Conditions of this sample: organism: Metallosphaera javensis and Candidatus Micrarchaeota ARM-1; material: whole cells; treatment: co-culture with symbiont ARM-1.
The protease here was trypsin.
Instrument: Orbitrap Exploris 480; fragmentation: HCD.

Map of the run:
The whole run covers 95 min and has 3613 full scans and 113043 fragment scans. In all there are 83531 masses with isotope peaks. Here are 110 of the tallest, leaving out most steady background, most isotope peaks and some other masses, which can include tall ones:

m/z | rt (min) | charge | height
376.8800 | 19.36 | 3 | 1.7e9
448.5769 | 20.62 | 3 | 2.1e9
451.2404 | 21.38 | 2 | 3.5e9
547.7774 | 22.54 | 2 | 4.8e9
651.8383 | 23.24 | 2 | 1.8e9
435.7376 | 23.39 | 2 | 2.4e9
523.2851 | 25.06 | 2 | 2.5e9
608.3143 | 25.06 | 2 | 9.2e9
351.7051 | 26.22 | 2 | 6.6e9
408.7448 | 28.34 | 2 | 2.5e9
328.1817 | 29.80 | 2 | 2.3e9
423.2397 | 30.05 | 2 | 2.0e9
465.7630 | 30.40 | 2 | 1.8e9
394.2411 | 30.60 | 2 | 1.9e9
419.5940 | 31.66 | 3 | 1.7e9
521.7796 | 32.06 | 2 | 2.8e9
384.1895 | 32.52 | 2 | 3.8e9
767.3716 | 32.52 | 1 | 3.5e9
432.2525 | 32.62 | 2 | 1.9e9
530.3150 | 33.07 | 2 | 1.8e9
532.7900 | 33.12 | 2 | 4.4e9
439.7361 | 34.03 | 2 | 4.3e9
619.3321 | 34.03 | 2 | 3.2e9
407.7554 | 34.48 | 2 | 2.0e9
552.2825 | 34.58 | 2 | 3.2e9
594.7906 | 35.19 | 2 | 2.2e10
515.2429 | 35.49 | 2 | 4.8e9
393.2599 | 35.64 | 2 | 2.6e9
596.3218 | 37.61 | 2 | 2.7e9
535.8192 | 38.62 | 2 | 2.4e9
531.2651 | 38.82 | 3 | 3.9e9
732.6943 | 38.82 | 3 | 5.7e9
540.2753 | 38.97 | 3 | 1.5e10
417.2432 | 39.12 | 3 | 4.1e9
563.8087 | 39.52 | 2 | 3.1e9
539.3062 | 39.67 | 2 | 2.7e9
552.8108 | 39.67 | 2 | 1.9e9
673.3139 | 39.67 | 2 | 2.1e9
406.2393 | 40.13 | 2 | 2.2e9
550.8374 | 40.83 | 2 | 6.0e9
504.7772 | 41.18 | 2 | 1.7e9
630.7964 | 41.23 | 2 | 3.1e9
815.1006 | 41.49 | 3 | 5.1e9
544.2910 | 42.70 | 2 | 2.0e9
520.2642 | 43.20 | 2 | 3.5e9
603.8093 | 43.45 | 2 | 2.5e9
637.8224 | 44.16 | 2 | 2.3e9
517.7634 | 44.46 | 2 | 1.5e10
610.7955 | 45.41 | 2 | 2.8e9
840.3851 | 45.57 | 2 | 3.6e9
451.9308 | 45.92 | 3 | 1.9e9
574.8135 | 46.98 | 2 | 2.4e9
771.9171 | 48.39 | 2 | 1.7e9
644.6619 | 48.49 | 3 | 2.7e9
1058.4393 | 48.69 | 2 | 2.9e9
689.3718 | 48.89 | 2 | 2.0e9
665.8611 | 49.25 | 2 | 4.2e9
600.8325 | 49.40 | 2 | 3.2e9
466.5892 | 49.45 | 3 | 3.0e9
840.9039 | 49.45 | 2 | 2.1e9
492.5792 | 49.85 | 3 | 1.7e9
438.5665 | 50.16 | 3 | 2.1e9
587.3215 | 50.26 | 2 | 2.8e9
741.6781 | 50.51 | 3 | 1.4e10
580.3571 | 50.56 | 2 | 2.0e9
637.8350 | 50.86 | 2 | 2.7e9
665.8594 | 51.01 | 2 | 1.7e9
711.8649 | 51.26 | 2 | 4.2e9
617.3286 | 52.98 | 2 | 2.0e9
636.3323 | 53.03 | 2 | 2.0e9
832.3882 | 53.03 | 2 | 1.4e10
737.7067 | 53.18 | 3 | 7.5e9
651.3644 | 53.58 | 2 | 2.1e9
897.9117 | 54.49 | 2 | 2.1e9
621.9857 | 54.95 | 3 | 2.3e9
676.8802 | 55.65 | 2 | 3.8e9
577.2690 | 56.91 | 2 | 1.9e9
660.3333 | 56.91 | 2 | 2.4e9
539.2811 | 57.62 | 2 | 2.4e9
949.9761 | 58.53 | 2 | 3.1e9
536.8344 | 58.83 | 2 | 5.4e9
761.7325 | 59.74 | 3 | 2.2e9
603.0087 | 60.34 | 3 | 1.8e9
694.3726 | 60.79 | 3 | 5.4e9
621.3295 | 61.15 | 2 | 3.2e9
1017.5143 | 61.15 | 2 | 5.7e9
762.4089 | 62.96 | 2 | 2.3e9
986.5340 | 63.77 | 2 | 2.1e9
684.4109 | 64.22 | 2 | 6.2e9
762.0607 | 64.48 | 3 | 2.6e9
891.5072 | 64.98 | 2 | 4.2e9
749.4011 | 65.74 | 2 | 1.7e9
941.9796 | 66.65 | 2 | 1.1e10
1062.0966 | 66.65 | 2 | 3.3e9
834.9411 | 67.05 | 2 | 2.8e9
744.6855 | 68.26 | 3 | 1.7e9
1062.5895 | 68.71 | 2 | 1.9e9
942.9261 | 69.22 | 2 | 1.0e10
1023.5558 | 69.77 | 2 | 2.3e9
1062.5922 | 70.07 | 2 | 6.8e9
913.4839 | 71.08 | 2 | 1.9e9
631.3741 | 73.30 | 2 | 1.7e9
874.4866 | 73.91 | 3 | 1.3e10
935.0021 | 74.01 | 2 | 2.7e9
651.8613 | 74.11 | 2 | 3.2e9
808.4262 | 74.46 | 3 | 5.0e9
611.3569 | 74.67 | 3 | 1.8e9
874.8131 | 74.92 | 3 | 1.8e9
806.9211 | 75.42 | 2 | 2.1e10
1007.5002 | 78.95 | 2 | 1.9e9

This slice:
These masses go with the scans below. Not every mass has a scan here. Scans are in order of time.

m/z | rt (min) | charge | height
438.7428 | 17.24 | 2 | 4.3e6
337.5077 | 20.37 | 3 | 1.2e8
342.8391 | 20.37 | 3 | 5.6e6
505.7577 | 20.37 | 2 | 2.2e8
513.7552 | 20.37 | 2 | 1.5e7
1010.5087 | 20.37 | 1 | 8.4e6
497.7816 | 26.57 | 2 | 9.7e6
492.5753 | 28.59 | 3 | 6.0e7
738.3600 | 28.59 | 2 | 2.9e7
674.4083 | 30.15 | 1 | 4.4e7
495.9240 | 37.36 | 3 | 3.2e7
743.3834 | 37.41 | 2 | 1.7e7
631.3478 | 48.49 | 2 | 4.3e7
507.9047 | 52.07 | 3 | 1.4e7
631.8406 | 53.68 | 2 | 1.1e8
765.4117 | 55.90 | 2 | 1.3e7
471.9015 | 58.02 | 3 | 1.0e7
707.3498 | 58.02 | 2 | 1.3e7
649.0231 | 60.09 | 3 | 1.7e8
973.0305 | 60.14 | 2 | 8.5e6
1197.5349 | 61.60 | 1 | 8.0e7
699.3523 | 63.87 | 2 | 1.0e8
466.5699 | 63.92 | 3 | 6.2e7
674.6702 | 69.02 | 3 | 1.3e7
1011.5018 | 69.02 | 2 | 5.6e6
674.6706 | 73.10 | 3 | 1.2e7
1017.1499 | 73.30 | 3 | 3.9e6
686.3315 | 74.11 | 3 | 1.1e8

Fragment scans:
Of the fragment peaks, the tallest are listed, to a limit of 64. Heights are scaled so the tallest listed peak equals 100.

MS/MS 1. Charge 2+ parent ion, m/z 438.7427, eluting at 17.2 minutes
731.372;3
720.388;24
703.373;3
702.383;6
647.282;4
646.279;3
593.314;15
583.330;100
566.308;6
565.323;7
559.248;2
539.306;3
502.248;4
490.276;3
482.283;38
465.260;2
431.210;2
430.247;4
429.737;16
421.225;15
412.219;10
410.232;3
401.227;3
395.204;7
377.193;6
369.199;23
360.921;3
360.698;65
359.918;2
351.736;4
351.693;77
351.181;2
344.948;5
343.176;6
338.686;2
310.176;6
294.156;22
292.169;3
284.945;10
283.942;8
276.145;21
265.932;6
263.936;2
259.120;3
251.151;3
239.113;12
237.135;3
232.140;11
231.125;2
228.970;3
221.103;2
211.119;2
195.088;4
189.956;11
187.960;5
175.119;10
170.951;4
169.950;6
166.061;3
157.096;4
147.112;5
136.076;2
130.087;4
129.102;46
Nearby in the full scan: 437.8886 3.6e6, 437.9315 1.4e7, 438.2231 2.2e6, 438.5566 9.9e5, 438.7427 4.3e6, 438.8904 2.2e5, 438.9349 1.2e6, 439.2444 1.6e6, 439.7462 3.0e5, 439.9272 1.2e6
Proposed sequence: GVHTLHGR
Posterior probability: 99%
Close rivals: nothing close
Labelled peaks:
129.102 a2
157.096 b2
175.119 y1
195.088 internal HG
211.119 internal HT-CO
221.103 internal HT-H2O
232.140 y2
237.135 internal VH
239.113 internal HT
251.151 internal LH
276.145 b3-H2O
292.169 y5++
294.156 b3
360.698 y6++
369.199 y3
377.193 b4-H2O
395.204 b4
401.227 y7-H2O++
410.232 y7++
429.737 parent-H2O++
465.260 y4-NH3
482.283 y4
490.276 b5-H2O
565.323 y5-H2O
566.308 y5-NH3
583.330 y5
702.383 y6-H2O
720.388 y6

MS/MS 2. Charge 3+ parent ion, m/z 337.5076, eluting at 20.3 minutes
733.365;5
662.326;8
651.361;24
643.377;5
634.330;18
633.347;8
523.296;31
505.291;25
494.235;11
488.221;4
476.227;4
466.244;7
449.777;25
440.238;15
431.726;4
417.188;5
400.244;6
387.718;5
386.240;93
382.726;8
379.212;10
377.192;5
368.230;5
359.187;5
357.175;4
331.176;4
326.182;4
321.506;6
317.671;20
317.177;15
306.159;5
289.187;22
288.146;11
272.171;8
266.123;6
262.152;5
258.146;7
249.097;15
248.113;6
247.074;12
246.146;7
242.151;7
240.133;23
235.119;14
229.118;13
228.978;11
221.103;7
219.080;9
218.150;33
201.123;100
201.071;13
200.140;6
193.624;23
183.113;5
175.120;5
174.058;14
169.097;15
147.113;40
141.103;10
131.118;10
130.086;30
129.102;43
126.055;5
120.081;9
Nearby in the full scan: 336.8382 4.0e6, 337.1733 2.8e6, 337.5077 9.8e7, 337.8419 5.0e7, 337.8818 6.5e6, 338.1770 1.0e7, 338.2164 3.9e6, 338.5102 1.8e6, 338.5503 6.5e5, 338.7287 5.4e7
Proposed sequence: MDLQHPAAK
Posterior probability: 99%
Close rivals: nothing close
Labelled peaks:
129.102 y1-H2O
130.086 y1-NH3
141.103 internal PA-CO
147.113 y1
169.097 internal PA
193.624 y4++
200.140 y2-H2O
201.123 y2-NH3
218.150 y2
219.080 a2
229.118 internal DL
235.119 internal HP
240.133 internal PAA
242.151 internal LQ
247.074 b2
262.152 y5++
266.123 internal QH
289.187 y3
317.671 y6-NH3++
326.182 y6++
357.175 internal DLQ
368.230 y4-H2O
377.192 internal HPAA
379.212 internal LQH
382.726 y7++
386.240 y4
431.726 y8-NH3++
440.238 y8++
488.221 b4
494.235 internal DLQH
523.296 y5
634.330 y6-NH3
651.361 y6

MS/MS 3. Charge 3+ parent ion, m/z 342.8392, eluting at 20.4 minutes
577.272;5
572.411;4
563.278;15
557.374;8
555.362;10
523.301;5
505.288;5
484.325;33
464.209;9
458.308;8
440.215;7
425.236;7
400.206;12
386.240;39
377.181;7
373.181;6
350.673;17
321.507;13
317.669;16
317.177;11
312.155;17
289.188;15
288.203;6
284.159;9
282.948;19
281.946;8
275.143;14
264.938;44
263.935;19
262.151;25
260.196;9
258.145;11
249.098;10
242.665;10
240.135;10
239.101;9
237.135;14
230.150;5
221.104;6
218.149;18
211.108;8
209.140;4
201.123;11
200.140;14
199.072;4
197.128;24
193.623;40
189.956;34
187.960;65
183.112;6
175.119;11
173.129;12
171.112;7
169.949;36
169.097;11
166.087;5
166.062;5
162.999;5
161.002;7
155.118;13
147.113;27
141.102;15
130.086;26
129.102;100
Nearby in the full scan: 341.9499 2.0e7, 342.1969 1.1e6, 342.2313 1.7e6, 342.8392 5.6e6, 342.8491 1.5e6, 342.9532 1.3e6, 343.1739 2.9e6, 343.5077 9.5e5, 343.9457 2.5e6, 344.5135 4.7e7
Against scan 2, this peptide measures about 15.99 Da heavier. Shared peaks include scan 2's y1, y2, y3, y4, y4++, y5 and y5++.
Proposed sequence: M(ox)DLQHPAAK
Posterior probability: 99%
Close rivals: nothing close
Labelled peaks:
129.102 y1-H2O
130.086 y1-NH3
147.113 y1
193.623 y4++
199.072 b2-CH4SO
200.140 y2-H2O
201.123 y2-NH3
218.149 y2
240.135 internal PAA
262.151 y5++
289.188 y3
312.155 b3-CH4SO
317.669 y6-NH3++
321.507 parent-CH4SO+++
386.240 y4
440.215 b4-CH4SO
523.301 y5
577.272 b5-CH4SO

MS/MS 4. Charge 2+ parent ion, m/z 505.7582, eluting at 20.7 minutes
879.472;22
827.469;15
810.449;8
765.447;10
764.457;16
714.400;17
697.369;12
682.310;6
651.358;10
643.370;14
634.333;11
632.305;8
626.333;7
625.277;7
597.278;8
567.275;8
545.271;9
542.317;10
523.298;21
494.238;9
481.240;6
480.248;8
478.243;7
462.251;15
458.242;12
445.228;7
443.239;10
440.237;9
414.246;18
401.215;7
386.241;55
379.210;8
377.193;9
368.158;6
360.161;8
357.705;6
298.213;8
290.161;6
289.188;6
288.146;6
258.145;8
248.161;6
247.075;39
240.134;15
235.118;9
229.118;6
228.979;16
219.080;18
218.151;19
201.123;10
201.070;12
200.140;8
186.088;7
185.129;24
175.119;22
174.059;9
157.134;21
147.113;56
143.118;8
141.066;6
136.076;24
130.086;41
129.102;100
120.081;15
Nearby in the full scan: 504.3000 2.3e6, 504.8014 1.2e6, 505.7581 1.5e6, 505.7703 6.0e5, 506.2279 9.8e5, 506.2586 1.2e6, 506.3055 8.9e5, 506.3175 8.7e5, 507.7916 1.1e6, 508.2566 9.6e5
The same neutral mass as scan 2, in a different charge state and at about the same time. Shared peaks include scan 2's b2, y1, y2, y3, y4, y5, y6 and y8++.
Proposed sequence: MDLQHPAAK
Posterior probability: 99%
Close rivals: nothing close
Labelled peaks:
129.102 y1-H2O
130.086 y1-NH3
147.113 y1
200.140 y2-H2O
201.123 y2-NH3
218.151 y2
219.080 a2
240.134 internal PAA
247.075 b2
289.188 y3
360.161 b3
377.193 internal HPAA
379.210 internal LQH
386.241 y4
440.237 y8++
494.238 internal DLQH
523.298 y5
625.277 b5
634.333 y6-NH3
651.358 y6
879.472 y8

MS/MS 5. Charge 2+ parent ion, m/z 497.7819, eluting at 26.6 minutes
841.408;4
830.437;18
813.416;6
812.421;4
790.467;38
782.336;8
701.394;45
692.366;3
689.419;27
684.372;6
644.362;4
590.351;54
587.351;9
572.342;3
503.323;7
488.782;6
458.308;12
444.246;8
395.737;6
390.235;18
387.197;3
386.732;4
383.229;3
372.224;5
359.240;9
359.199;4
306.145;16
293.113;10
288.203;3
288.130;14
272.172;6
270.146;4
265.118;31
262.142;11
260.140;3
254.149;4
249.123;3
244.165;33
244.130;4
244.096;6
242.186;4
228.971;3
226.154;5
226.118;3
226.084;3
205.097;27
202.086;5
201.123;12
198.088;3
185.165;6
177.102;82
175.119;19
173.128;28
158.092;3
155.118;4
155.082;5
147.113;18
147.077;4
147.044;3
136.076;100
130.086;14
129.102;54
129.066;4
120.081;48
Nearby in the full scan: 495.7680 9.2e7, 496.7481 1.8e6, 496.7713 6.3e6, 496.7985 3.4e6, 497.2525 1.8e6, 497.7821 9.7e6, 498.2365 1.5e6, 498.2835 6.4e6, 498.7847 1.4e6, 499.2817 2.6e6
Proposed sequence: GFTVSIKDK
Posterior probability: 99%
Close rivals: nothing close
Labelled peaks:
120.081 immonium F
129.102 y1-H2O
130.086 y1-NH3
147.113 y1
173.128 internal TV-CO
177.102 a2
201.123 internal TV
205.097 b2
242.186 internal IK
244.130 y2-H2O
249.123 internal FT
262.142 y2
306.145 b3
372.224 y3-H2O
386.732 y7-H2O++
390.235 y3
395.737 y7++
444.246 internal SIKD
503.323 y4
572.342 y5-H2O
590.351 y5
689.419 y6
790.467 y7
830.437 b8-H2O

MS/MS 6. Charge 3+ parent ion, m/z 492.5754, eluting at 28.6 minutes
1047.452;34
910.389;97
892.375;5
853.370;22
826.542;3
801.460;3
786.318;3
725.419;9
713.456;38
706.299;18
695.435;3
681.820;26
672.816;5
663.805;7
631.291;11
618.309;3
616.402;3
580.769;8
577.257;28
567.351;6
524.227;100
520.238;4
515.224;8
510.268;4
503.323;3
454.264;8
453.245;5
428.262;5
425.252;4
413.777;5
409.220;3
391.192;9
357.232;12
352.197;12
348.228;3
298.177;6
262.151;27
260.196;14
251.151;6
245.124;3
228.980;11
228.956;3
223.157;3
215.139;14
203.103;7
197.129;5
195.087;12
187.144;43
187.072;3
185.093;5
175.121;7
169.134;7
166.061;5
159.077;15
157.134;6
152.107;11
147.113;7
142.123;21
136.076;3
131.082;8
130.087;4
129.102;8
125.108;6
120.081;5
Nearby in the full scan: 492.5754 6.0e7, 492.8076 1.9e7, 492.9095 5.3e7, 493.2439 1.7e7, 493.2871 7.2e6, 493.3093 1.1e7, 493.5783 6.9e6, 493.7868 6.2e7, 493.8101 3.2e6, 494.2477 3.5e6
Proposed sequence: LTTIHGFEGEESR
Posterior probability: 99%
Close rivals: nothing close
Labelled peaks:
120.081 immonium F
175.121 y1
185.093 internal TT-H2O
187.072 internal EG
187.144 a2
195.087 internal HG
197.129 b2-H2O
203.103 internal TT
215.139 b2
223.157 internal IH-CO
245.124 y2-NH3
251.151 internal IH
262.151 y2
298.177 b3-H2O
352.197 internal TIH
391.192 y3
409.220 internal TIHG
453.245 internal TTIH
515.224 y9-H2O++
520.238 y4
524.227 y9++
577.257 y5
580.769 y10++
631.291 y11++
672.816 y12-H2O++
681.820 y12++
706.299 y6
853.370 y7
892.375 y8-H2O
910.389 y8
1047.452 y9
Probable co-eluting peptide: SALPIKDLK [z=2] - y1 147.113, b2 159.077, y2 260.196, y5 616.402, y6 713.456, b7 725.419, y7 826.542

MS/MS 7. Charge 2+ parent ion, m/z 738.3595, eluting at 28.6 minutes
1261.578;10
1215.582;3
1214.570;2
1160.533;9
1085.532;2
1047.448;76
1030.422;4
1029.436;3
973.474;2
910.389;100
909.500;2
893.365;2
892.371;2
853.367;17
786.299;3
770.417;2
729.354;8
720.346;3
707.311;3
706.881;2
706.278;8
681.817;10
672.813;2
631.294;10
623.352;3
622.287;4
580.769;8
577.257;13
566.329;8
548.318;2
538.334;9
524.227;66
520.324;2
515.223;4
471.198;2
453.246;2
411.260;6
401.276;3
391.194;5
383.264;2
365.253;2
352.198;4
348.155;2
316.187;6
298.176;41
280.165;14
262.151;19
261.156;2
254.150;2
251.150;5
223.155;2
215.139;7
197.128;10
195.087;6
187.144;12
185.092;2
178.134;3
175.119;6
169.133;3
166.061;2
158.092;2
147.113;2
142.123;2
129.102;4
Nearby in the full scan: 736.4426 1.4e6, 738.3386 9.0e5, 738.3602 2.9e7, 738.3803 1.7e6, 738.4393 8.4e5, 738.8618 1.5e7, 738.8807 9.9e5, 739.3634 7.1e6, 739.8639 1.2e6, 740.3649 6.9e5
Same neutral mass as scan 6, in a different charge state and at about the same time. The peaks in common include that scan's y5, y7, y8, y9, y9++, y10++, y11++ and y12++.
Proposed sequence: LTTIHGFEGEESR
Posterior probability: 99%
Close rivals: nothing close
Labelled peaks:
158.092 y1-NH3
175.119 y1
187.144 a2
195.087 internal HG
197.128 b2-H2O
215.139 b2
223.155 internal IH-CO
251.150 internal IH
262.151 y2
298.176 b3-H2O
316.187 b3
352.198 internal TIH
391.194 y3
411.260 b4-H2O
453.246 internal TTIH
471.198 internal HGFE
515.223 y9-H2O++
524.227 y9++
538.334 a5
548.318 b5-H2O
566.329 b5
577.257 y5
580.769 y10++
622.287 y11-H2O++
623.352 b6
631.294 y11++
672.813 y12-H2O++
681.817 y12++
729.354 parent-H2O++
770.417 b7
853.367 y7
892.371 y8-H2O
893.365 y8-NH3
910.389 y8
1029.436 y9-H2O
1030.422 y9-NH3
1047.448 y9
1085.532 b10
1160.533 y10
1214.570 b11
1215.582 b11 isotope
1261.578 y11

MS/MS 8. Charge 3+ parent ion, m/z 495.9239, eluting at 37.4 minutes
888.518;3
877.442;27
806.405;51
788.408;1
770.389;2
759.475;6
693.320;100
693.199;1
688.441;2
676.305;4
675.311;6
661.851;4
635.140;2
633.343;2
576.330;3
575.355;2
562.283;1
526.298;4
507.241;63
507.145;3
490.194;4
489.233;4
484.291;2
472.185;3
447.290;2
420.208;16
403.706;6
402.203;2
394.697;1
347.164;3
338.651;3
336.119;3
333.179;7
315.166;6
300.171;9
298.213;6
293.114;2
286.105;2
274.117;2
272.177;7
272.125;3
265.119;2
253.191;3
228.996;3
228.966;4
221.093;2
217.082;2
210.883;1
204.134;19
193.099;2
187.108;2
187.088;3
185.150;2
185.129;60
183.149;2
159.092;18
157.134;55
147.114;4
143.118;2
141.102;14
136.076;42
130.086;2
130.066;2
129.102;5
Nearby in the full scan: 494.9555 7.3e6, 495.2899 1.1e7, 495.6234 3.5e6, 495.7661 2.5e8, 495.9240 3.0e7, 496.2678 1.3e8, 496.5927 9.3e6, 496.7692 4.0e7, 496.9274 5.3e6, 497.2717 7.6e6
Proposed sequence: YGDVYEALQK(me)ASK
Posterior probability: 40%
Close rivals: nothing close
Labelled peaks:
129.102 y1-H2O
130.086 y1-NH3
136.076 immonium Y
147.114 y1
193.099 a2
221.093 b2
336.119 b3
447.290 y4
526.298 y9++
575.355 y5
633.343 y11++
661.851 y12++
688.441 y6
759.475 y7
888.518 y8

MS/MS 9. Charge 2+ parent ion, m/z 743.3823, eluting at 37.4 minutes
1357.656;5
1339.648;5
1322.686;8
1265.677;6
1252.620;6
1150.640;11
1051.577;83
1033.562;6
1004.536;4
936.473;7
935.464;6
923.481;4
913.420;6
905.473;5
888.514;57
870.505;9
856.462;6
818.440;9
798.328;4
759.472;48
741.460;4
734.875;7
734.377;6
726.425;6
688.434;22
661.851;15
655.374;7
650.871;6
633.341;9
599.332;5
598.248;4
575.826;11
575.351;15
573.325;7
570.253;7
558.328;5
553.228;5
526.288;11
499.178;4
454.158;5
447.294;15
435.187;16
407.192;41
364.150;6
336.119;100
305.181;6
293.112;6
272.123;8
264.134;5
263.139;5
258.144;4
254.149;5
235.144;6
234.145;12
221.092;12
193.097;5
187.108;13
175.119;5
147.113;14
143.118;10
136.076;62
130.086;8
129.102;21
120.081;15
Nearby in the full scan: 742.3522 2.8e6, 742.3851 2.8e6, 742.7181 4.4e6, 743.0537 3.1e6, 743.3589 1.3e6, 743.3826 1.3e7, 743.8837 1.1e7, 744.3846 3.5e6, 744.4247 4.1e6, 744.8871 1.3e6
Proposed sequence: YGDVYEALQK(me)ASK
Posterior probability: 90%
Close rivals: nothing close
Labelled peaks:
129.102 y1-H2O
130.086 y1-NH3
136.076 immonium Y
147.113 y1
193.097 a2
221.092 b2
234.145 y2
235.144 internal VY-CO
263.139 internal VY
272.123 internal GDV
293.112 internal YE
305.181 y3
336.119 b3
364.150 internal YEA
407.192 a4
435.187 b4
447.294 y4
526.288 y9++
558.328 y5-NH3
570.253 a5
575.351 y5
575.826 y10++
598.248 b5
633.341 y11++
661.851 y12++
688.434 y6
734.377 parent-H2O++
734.875 parent-NH3++
741.460 y7-H2O
759.472 y7
798.328 b7
870.505 y8-H2O
888.514 y8
1033.562 y9-H2O
1051.577 y9
1150.640 y10
1252.620 b11
1265.677 y11
1322.686 y12
1339.648 b12

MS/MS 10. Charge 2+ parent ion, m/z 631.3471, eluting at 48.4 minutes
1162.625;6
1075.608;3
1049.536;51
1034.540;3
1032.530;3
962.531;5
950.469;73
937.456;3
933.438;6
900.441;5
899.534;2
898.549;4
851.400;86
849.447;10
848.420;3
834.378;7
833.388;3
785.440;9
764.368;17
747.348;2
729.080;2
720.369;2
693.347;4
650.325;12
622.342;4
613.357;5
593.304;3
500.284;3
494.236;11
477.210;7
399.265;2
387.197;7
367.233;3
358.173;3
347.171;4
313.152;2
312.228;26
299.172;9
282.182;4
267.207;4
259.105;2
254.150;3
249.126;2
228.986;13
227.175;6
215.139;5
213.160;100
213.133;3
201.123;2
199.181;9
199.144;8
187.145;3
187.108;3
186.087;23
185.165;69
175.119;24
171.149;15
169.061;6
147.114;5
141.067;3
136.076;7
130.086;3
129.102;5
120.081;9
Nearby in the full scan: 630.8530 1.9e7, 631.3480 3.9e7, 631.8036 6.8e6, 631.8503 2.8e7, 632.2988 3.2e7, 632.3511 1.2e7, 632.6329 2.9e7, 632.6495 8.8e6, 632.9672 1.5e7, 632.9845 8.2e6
Proposed sequence: VLVVSNGVFGDR
Posterior probability: 99%
Close rivals: nothing close
Labelled peaks:
120.081 immonium F
171.149 internal VV-CO
175.119 y1
185.165 a2
187.108 internal VS
199.144 internal VV
213.160 b2
259.105 internal SNG
312.228 b3
347.171 y3
358.173 internal VSNG
477.210 y4-NH3
494.236 y4
593.304 y5
622.342 parent-H2O++
650.325 y6
747.348 y7-NH3
764.368 y7
833.388 y8-H2O
834.378 y8-NH3
851.400 y8
933.438 y9-NH3
950.469 y9
1049.536 y10
1162.625 y11

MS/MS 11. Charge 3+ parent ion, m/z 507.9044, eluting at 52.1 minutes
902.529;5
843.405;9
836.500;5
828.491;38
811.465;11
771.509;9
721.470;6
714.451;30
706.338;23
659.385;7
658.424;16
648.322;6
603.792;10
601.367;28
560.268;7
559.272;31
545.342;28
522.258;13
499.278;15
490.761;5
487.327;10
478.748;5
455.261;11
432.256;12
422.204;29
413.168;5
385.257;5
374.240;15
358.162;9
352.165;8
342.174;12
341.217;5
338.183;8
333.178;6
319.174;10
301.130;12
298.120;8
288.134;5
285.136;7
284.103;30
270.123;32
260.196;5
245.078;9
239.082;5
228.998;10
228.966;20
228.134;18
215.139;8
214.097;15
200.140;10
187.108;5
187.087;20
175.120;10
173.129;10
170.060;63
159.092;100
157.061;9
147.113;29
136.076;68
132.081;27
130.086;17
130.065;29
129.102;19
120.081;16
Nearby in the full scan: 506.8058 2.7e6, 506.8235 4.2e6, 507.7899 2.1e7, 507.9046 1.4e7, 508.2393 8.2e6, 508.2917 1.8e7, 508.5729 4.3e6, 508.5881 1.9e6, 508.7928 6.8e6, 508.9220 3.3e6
Proposed sequence: EWYSIHFPEADK
Posterior probability: 99%
Close rivals: nothing close
Labelled peaks:
120.081 immonium F
129.102 y1-H2O
130.086 y1-NH3
136.076 immonium Y
147.113 y1
159.092 immonium W
288.134 a2
298.120 b2-H2O
333.178 y3
338.183 internal SIH
413.168 internal PEAD
422.204 y7++
478.748 y8++
522.258 y9++
559.272 y5
603.792 y10++
706.338 y6
843.405 y7

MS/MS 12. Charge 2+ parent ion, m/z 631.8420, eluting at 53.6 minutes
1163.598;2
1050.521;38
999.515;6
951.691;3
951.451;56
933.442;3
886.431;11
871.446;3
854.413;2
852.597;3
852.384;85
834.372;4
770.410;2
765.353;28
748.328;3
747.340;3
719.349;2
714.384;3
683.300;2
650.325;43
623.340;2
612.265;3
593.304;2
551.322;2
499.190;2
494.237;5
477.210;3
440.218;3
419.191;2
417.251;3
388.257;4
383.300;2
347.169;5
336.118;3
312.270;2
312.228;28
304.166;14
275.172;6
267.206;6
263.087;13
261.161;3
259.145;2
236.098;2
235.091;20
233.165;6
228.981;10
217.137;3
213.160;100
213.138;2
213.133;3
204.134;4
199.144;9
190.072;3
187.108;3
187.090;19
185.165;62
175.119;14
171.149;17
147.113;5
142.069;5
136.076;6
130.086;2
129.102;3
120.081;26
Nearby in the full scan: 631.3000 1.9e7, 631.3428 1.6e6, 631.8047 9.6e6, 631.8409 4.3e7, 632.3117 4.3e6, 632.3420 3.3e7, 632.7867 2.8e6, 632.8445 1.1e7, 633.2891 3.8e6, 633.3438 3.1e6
Relative to scan 10, the neutral mass is about 0.99 Da heavier. Recurring here: that scan's b2, b3, y1, y3, y4, y5 and y6. Moved by the same mass: that scan's y7 to 765.353, y8 to 852.384, y9 to 951.451, y10 to 1050.521, y11 to 1163.598.
Proposed sequence: VLVVSN(deam)GVFGDR
Posterior probability: 99%
Close rivals: nothing close
Labelled peaks:
120.081 immonium F
171.149 internal VV-CO
175.119 y1
185.165 a2
187.108 internal VS
199.144 internal VV
213.160 b2
304.166 internal GVF
312.228 b3
347.169 y3
419.191 internal N(deam)GVF
477.210 y4-NH3
494.237 y4
593.304 y5
650.325 y6
747.340 y7-H2O
748.328 y7-NH3
765.353 y7
834.372 y8-H2O
852.384 y8
933.442 y9-H2O
951.451 y9
1050.521 y10
1163.598 y11

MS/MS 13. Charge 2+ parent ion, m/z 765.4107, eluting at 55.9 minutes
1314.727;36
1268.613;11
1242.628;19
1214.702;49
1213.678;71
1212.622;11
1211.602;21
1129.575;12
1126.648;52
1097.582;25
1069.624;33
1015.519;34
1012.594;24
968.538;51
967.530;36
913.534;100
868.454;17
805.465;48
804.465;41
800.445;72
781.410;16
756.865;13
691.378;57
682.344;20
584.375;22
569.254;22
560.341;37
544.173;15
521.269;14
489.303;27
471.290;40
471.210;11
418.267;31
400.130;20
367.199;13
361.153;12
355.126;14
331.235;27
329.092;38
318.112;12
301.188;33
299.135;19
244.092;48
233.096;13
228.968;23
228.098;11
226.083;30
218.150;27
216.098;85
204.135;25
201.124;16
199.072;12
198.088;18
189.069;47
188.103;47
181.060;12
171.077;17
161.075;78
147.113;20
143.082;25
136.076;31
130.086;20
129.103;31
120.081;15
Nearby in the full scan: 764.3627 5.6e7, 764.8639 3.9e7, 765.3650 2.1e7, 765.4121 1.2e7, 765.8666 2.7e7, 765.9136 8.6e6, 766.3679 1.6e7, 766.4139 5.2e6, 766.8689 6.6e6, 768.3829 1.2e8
Proposed sequence: unassigned

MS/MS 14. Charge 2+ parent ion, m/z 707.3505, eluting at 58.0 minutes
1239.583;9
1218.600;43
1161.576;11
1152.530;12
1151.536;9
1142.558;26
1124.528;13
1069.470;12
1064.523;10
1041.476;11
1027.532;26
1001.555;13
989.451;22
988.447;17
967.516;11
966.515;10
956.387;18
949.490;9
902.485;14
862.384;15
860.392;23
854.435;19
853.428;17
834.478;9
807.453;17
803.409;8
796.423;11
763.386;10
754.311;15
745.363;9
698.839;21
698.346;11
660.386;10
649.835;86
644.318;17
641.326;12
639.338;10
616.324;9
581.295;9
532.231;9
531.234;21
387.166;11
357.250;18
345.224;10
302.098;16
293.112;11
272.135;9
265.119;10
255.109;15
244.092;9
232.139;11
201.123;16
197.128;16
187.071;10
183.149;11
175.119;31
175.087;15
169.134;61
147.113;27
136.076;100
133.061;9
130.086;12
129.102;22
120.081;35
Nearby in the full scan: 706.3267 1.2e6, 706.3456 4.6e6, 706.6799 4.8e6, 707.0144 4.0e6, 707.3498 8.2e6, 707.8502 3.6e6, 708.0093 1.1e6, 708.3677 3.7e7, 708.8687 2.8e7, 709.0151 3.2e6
Proposed sequence: DRDGYFW(ox)ILGR
Posterior probability: 90%
Close rivals: nothing close
Labelled peaks:
120.081 immonium F
136.076 immonium Y
175.119 y1
232.139 y2
255.109 b2-NH3
272.135 b2
345.224 y3
387.166 b3
641.326 y10-NH3++
649.835 y10++
660.386 y5
698.346 parent-H2O++
698.839 parent-NH3++
754.311 b6
807.453 y6
956.387 b7
1027.532 y8
1041.476 a8
1069.470 b8
1142.558 y9
1239.583 b10

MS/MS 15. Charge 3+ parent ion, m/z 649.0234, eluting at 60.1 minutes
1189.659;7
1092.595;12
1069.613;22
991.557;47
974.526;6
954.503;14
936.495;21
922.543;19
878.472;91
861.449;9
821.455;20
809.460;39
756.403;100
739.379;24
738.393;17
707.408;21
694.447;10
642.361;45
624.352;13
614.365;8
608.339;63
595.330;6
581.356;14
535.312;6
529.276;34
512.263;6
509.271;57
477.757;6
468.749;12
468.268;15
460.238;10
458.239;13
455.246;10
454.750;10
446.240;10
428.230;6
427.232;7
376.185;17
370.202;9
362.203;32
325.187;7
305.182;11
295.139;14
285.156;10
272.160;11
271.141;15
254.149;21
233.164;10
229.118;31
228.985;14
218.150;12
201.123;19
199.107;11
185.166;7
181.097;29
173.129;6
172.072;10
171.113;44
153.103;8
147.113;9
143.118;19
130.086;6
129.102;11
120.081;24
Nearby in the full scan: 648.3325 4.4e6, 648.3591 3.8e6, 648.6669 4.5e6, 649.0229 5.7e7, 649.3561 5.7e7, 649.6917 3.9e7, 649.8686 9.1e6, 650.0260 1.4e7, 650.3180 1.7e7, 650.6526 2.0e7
Proposed sequence: EK(me)WAINPTLGNVVFGSAK
Posterior probability: 65%
Close rivals: E(me)KWAINPTLGNVVFGSAK (20%)
Labelled peaks, taking the likeliest candidate:
120.081 immonium F
129.102 y1-H2O
130.086 y1-NH3
143.118 internal LG-CO
147.113 y1
171.113 internal LG
172.072 internal GN
181.097 internal PT-H2O
199.107 internal PT
201.123 y2-NH3
218.150 y2
254.149 b2-H2O
271.141 internal GNV
272.160 b2
285.156 internal LGN
305.182 y3
325.187 internal INP
362.203 y4
427.232 b7++
458.239 b3
468.749 b8-H2O++
477.757 b8++
509.271 y5
529.276 b4
595.330 y12++
608.339 y6
614.365 a5
624.352 b5-H2O
642.361 b5
707.408 y7
738.393 b6-H2O
739.379 b6-NH3
756.403 b6
821.455 y8
861.449 y9-NH3
878.472 y9
936.495 b8-H2O
954.503 b8
974.526 y10-NH3
991.557 y10
1092.595 y11
1189.659 y12

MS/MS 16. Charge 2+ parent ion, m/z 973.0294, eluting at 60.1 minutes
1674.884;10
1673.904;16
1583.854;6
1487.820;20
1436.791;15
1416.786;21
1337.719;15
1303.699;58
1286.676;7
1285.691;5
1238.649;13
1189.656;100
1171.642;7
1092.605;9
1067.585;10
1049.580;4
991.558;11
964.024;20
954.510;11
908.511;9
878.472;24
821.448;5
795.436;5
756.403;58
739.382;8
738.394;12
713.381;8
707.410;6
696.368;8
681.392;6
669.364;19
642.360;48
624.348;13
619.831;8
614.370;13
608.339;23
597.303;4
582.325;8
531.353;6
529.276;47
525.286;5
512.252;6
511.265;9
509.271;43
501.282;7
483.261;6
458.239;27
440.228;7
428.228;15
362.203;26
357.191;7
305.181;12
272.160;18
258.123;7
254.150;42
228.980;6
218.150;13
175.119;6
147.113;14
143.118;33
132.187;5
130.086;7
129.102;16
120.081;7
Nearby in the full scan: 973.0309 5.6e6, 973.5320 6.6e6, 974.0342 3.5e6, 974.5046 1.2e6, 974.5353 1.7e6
Proposed sequence: EK(me)WAINPTLGNVVFGSAK
Posterior probability: 85%
Close rivals: nothing close
Labelled peaks:
120.081 immonium F
129.102 y1-H2O
130.086 y1-NH3
147.113 y1
218.150 y2
254.150 b2-H2O
258.123 internal WA
272.160 b2
305.181 y3
362.203 y4
440.228 b3-H2O
458.239 b3
501.282 a4
509.271 y5
511.265 b4-H2O
512.252 b4-NH3
529.276 b4
582.325 internal PTLGNV
608.339 y6
614.370 a5
619.831 b11++
624.348 b5-H2O
642.360 b5
669.364 b12++
707.410 y7
738.394 b6-H2O
739.382 b6-NH3
756.403 b6
821.448 y8
878.472 y9
908.511 y17++
954.510 b8
964.024 parent-H2O++
991.558 y10
1049.580 b9-H2O
1067.585 b9
1092.605 y11
1171.642 y12-H2O
1189.656 y12
1238.649 b11
1285.691 y13-H2O
1286.676 y13-NH3
1303.699 y13
1337.719 b12
1416.786 y14
1436.791 b13
1487.820 y15
1583.854 b14
1673.904 y16

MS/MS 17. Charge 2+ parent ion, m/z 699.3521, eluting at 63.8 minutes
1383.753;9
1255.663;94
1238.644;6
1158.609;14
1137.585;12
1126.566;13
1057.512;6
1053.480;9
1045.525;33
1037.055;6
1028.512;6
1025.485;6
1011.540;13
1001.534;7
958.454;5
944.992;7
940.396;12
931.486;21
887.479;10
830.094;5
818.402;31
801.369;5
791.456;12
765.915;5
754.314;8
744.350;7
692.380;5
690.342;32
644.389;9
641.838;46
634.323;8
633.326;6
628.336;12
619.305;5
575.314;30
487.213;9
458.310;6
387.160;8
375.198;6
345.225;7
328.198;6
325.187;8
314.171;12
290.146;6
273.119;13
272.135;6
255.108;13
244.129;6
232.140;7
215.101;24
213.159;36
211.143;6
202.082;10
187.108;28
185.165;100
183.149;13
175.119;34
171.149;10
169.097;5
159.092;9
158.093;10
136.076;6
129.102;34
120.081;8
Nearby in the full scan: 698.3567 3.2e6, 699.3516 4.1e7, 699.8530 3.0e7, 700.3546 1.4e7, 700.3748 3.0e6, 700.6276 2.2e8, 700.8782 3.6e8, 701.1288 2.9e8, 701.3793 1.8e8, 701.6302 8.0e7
Relative to scan 14, the neutral mass is about 16.00 Da lighter. The peaks in common include scan 14's b2, b3, b6, y1, y2 and y3. Shifted by that mass: that scan's b7 to 940.396, b8 to 1053.480, y5 to 644.389, y6 to 791.456, y8 to 1011.540.
Proposed sequence: DRDGYFWILGR
Posterior probability: 99%
Close rivals: nothing close
Labelled peaks:
120.081 immonium F
136.076 immonium Y
158.093 y1-NH3
159.092 immonium W
175.119 y1
232.140 y2
255.108 b2-NH3
272.135 b2
328.198 y3-NH3
345.225 y3
387.160 b3
458.310 y4
633.326 y10-NH3++
641.838 y10++
644.389 y5
690.342 parent-H2O++
754.314 b6
791.456 y6
940.396 b7
1011.540 y8
1025.485 a8
1053.480 b8
1126.566 y9

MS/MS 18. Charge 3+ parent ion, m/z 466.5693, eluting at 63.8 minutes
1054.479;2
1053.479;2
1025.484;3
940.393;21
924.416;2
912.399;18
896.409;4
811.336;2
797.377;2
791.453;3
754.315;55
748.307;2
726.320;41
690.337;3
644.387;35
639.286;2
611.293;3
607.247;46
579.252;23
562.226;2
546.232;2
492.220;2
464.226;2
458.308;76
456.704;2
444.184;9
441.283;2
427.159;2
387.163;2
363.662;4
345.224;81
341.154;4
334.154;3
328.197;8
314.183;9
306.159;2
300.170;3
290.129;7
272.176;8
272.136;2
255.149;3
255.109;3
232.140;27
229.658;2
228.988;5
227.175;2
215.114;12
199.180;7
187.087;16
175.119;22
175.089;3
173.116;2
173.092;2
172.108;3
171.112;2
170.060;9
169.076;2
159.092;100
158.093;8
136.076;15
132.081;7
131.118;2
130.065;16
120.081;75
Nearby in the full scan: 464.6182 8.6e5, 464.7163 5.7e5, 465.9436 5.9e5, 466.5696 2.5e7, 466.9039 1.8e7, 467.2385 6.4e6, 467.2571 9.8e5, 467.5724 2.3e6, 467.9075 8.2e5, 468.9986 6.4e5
Same neutral mass as scan 17, in a different charge state and at about the same time. The peaks in common include scan 17's b7, b8, y1, y2, y3, y4, y5 and y6.
Proposed sequence: DRDGYFWILGR
Posterior probability: 99%
Close rivals: nothing close
Labelled peaks:
120.081 immonium F
136.076 immonium Y
158.093 y1-NH3
159.092 immonium W
171.112 internal LG
173.116 y3++
175.119 y1
199.180 internal IL-CO
215.114 y2-NH3
227.175 internal IL
229.658 y4++
232.140 y2
255.109 b2-NH3
272.136 b2
272.176 internal WI-CO
300.170 internal WI
306.159 internal FW-CO
314.183 y5-NH3++
328.197 y3-NH3
334.154 internal FW
345.224 y3
387.163 b3
427.159 b4-NH3
441.283 y4-NH3
444.184 b4
458.308 y4
492.220 internal RDGY
579.252 a5
607.247 b5
644.387 y5
726.320 a6
754.315 b6
791.453 y6
912.399 a7
940.393 b7
1025.484 a8
1053.479 b8
1054.479 b8 isotope

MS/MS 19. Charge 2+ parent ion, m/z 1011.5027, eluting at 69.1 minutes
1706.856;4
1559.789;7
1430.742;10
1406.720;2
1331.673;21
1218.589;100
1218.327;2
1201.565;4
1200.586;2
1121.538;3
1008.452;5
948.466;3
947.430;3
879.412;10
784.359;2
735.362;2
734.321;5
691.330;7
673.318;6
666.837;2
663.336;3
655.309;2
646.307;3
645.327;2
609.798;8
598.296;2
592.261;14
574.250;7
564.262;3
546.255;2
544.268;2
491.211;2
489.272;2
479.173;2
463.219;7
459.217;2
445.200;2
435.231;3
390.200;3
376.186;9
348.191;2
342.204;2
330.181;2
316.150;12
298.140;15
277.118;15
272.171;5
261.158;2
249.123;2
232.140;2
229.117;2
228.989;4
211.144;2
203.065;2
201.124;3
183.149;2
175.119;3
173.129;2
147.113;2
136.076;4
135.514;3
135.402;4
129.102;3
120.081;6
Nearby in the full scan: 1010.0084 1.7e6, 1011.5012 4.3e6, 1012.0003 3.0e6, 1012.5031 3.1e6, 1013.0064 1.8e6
Proposed sequence: DSIFEVIPLEGSHYYPR
Posterior probability: 99%
Close rivals: nothing close
Labelled peaks:
120.081 immonium F
136.076 immonium Y
173.129 internal SI-CO
175.119 y1
183.149 internal IP-CO
201.124 internal SI
203.065 b2
211.144 internal IP
229.117 internal EV
249.123 internal FE-CO
261.158 internal IF
272.171 y2
277.118 internal FE
298.140 b3-H2O
316.150 b3
330.181 internal SIF-H2O
342.204 internal EVI
348.191 internal SIF
376.186 internal FEV
390.200 internal IFE
435.231 y3
463.219 b4
489.272 internal IFEV
564.262 a5
574.250 b5-H2O
592.261 b5
598.296 y4
609.798 y10++
663.336 a6
673.318 b6-H2O
691.330 b6
735.362 y5
879.412 y7
1008.452 y8
1121.538 y9
1200.586 y10-H2O
1201.565 y10-NH3
1218.589 y10
1331.673 y11
1430.742 y12
1559.789 y13
1706.856 y14

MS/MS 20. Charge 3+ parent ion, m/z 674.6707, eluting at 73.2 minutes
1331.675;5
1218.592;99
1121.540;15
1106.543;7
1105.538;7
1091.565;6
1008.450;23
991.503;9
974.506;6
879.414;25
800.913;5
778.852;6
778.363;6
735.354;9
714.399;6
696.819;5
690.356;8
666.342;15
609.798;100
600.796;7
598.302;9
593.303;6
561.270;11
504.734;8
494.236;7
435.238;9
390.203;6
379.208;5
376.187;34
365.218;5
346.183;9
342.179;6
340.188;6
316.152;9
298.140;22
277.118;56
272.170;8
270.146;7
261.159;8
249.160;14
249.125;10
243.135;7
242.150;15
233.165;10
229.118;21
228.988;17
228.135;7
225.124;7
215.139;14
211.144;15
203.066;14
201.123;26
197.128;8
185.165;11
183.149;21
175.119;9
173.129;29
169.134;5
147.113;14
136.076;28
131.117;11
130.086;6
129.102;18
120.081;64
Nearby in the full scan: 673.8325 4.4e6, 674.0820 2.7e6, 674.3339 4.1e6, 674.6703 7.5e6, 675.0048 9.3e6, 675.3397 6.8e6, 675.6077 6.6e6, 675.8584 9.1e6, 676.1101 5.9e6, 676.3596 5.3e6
Same neutral mass as scan 19, at another charge, but 4 min later. Recurring here: that scan's y4, y5, y7, y8, y9, y10, y10++ and y11.
Proposed sequence: DSIFEVIPLEGSHYYPR
Posterior probability: 99%
Close rivals: nothing close
Labelled peaks:
120.081 immonium F
136.076 immonium Y
173.129 internal SI-CO
175.119 y1
183.149 internal IP-CO
201.123 internal SI
203.066 b2
211.144 internal IP
215.139 internal LE-CO
225.124 internal LE-H2O
229.118 internal EV
233.165 internal IF-CO
243.135 internal LE
249.125 internal FE-CO
261.159 internal IF
272.170 y2
277.118 internal FE
298.140 b3-H2O
316.152 b3
340.188 internal PLE
376.187 internal FEV
390.203 internal IFE
435.238 y3
504.734 y8++
561.270 y9++
598.302 y4
600.796 y10-H2O++
609.798 y10++
666.342 y11++
735.354 y5
879.414 y7
1008.450 y8
1121.540 y9
1218.592 y10
1331.675 y11

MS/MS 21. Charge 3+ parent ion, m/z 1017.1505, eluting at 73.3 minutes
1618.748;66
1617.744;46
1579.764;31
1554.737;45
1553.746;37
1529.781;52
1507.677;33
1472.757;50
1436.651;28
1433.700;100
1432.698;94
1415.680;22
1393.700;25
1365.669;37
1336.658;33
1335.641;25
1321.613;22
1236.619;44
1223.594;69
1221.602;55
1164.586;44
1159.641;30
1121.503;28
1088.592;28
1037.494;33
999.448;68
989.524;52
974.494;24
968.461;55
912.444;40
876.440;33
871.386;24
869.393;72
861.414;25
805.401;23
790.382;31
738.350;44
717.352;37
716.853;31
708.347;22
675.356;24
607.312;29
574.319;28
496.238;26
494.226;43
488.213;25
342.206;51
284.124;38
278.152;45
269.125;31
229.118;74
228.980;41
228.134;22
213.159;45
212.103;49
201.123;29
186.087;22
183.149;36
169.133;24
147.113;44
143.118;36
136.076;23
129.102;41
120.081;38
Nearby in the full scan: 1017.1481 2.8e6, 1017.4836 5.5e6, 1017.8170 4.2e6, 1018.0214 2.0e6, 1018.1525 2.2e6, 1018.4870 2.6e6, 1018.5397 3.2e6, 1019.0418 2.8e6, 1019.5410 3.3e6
Proposed sequence: GDLDNELAK(me)SM(ox)LNADPNGPVVMMITDMK
Posterior probability: 10%
Close rivals: GD(me)LDNELAKSM(ox)LNADPNGPVVMMITDMK (5%); GDLD(me)NELAKSM(ox)LNADPNGPVVMMITDMK (5%); GDLDNELAKSM(ox)LNAD(me)PNGPVVMMITDMK (5%)
Labelled peaks, taking the likeliest candidate:
129.102 y1-H2O
147.113 y1
269.125 internal PNG
278.152 y2
284.124 internal ADP
494.226 y4
607.312 y5
708.347 y13-NH3++
716.853 y13++
717.352 y13++ isotope
738.350 y6
869.393 y7
968.461 y8
1164.586 y10
1221.602 y11
1335.641 y12
1415.680 y13-NH3
1432.698 y13
1433.700 y13 isotope
1553.746 b15-CH4SO
1554.737 b15-CH4SO isotope
1617.744 b15
1618.748 y15

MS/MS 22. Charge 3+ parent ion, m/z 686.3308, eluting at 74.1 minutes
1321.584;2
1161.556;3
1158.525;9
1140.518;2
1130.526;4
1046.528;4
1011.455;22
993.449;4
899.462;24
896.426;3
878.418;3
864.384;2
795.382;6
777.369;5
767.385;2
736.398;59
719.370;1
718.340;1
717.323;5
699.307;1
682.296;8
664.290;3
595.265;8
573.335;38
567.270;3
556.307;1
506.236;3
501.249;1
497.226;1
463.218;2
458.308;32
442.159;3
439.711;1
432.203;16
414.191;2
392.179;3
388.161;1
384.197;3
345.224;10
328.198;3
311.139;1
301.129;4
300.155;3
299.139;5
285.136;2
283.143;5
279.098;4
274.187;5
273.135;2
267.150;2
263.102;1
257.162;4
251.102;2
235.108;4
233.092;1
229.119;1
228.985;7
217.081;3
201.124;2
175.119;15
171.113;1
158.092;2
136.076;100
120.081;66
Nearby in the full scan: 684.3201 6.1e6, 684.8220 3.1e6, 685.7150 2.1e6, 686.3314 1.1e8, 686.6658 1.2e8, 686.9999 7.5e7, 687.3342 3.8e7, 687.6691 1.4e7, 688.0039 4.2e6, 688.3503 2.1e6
Proposed sequence: FFHYSLTDFYYDLAVR
Posterior probability: 99%
Close rivals: nothing close
Labelled peaks:
120.081 immonium F
136.076 immonium Y
158.092 y1-NH3
171.113 internal AV
175.119 y1
201.124 internal SL
217.081 internal TD
229.119 internal DL
233.092 internal YS-H2O
235.108 internal DF-CO
251.102 internal YS
257.162 y2-NH3
263.102 internal DF
267.150 a2
273.135 internal HY-CO
274.187 y2
279.098 internal YD
283.143 internal FY-CO
285.136 internal FH
300.155 internal DLA
301.129 internal HY
311.139 internal FY
328.198 y3-NH3
345.224 y3
388.161 internal HYS
392.179 internal YDL
414.191 b3-H2O
432.203 b3
439.711 b7-H2O++
442.159 internal YYD
458.308 y4
463.218 internal YDLA
497.226 b8-H2O++
506.236 b8++
556.307 y5-NH3
567.270 a4
573.335 y5
595.265 b4
664.290 b5-H2O
682.296 b5
719.370 y6-NH3
736.398 y6
767.385 a6
777.369 b6-H2O
795.382 b6
878.418 b7-H2O
896.426 b7
899.462 y7
993.449 b8-H2O
1011.455 b8
1046.528 y8
1130.526 a9
1140.518 b9-H2O
1158.525 b9
1161.556 y9
1321.584 b10

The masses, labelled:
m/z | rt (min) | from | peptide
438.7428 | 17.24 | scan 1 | GVHTLHGR
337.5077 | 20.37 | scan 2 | MDLQHPAAK
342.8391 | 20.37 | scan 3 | M(ox)DLQHPAAK
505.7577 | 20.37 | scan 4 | MDLQHPAAK
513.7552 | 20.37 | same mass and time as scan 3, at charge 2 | M(ox)DLQHPAAK
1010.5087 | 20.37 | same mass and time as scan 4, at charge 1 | MDLQHPAAK
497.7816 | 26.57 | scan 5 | GFTVSIKDK
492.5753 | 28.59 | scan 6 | LTTIHGFEGEESR
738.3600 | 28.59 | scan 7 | LTTIHGFEGEESR
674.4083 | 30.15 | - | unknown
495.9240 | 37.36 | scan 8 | YGDVYEALQK(me)ASK (only a guess)
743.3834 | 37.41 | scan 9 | YGDVYEALQK(me)ASK
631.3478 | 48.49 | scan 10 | VLVVSNGVFGDR
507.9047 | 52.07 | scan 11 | EWYSIHFPEADK
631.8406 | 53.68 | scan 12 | VLVVSN(deam)GVFGDR
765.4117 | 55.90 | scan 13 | unknown
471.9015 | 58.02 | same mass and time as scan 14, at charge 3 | DRDGYFW(ox)ILGR
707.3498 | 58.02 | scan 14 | DRDGYFW(ox)ILGR
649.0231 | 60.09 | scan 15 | EK(me)WAINPTLGNVVFGSAK (site uncertain)
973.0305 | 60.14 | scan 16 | EK(me)WAINPTLGNVVFGSAK
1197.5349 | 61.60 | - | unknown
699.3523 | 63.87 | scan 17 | DRDGYFWILGR
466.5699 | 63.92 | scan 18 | DRDGYFWILGR
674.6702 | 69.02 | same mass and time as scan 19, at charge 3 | DSIFEVIPLEGSHYYPR
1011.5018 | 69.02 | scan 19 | DSIFEVIPLEGSHYYPR
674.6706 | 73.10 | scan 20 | DSIFEVIPLEGSHYYPR
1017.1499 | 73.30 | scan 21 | GDLDNELAK(me)SM(ox)LNADPNGPVVMMITDMK (only a guess)
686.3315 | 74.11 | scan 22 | FFHYSLTDFYYDLAVR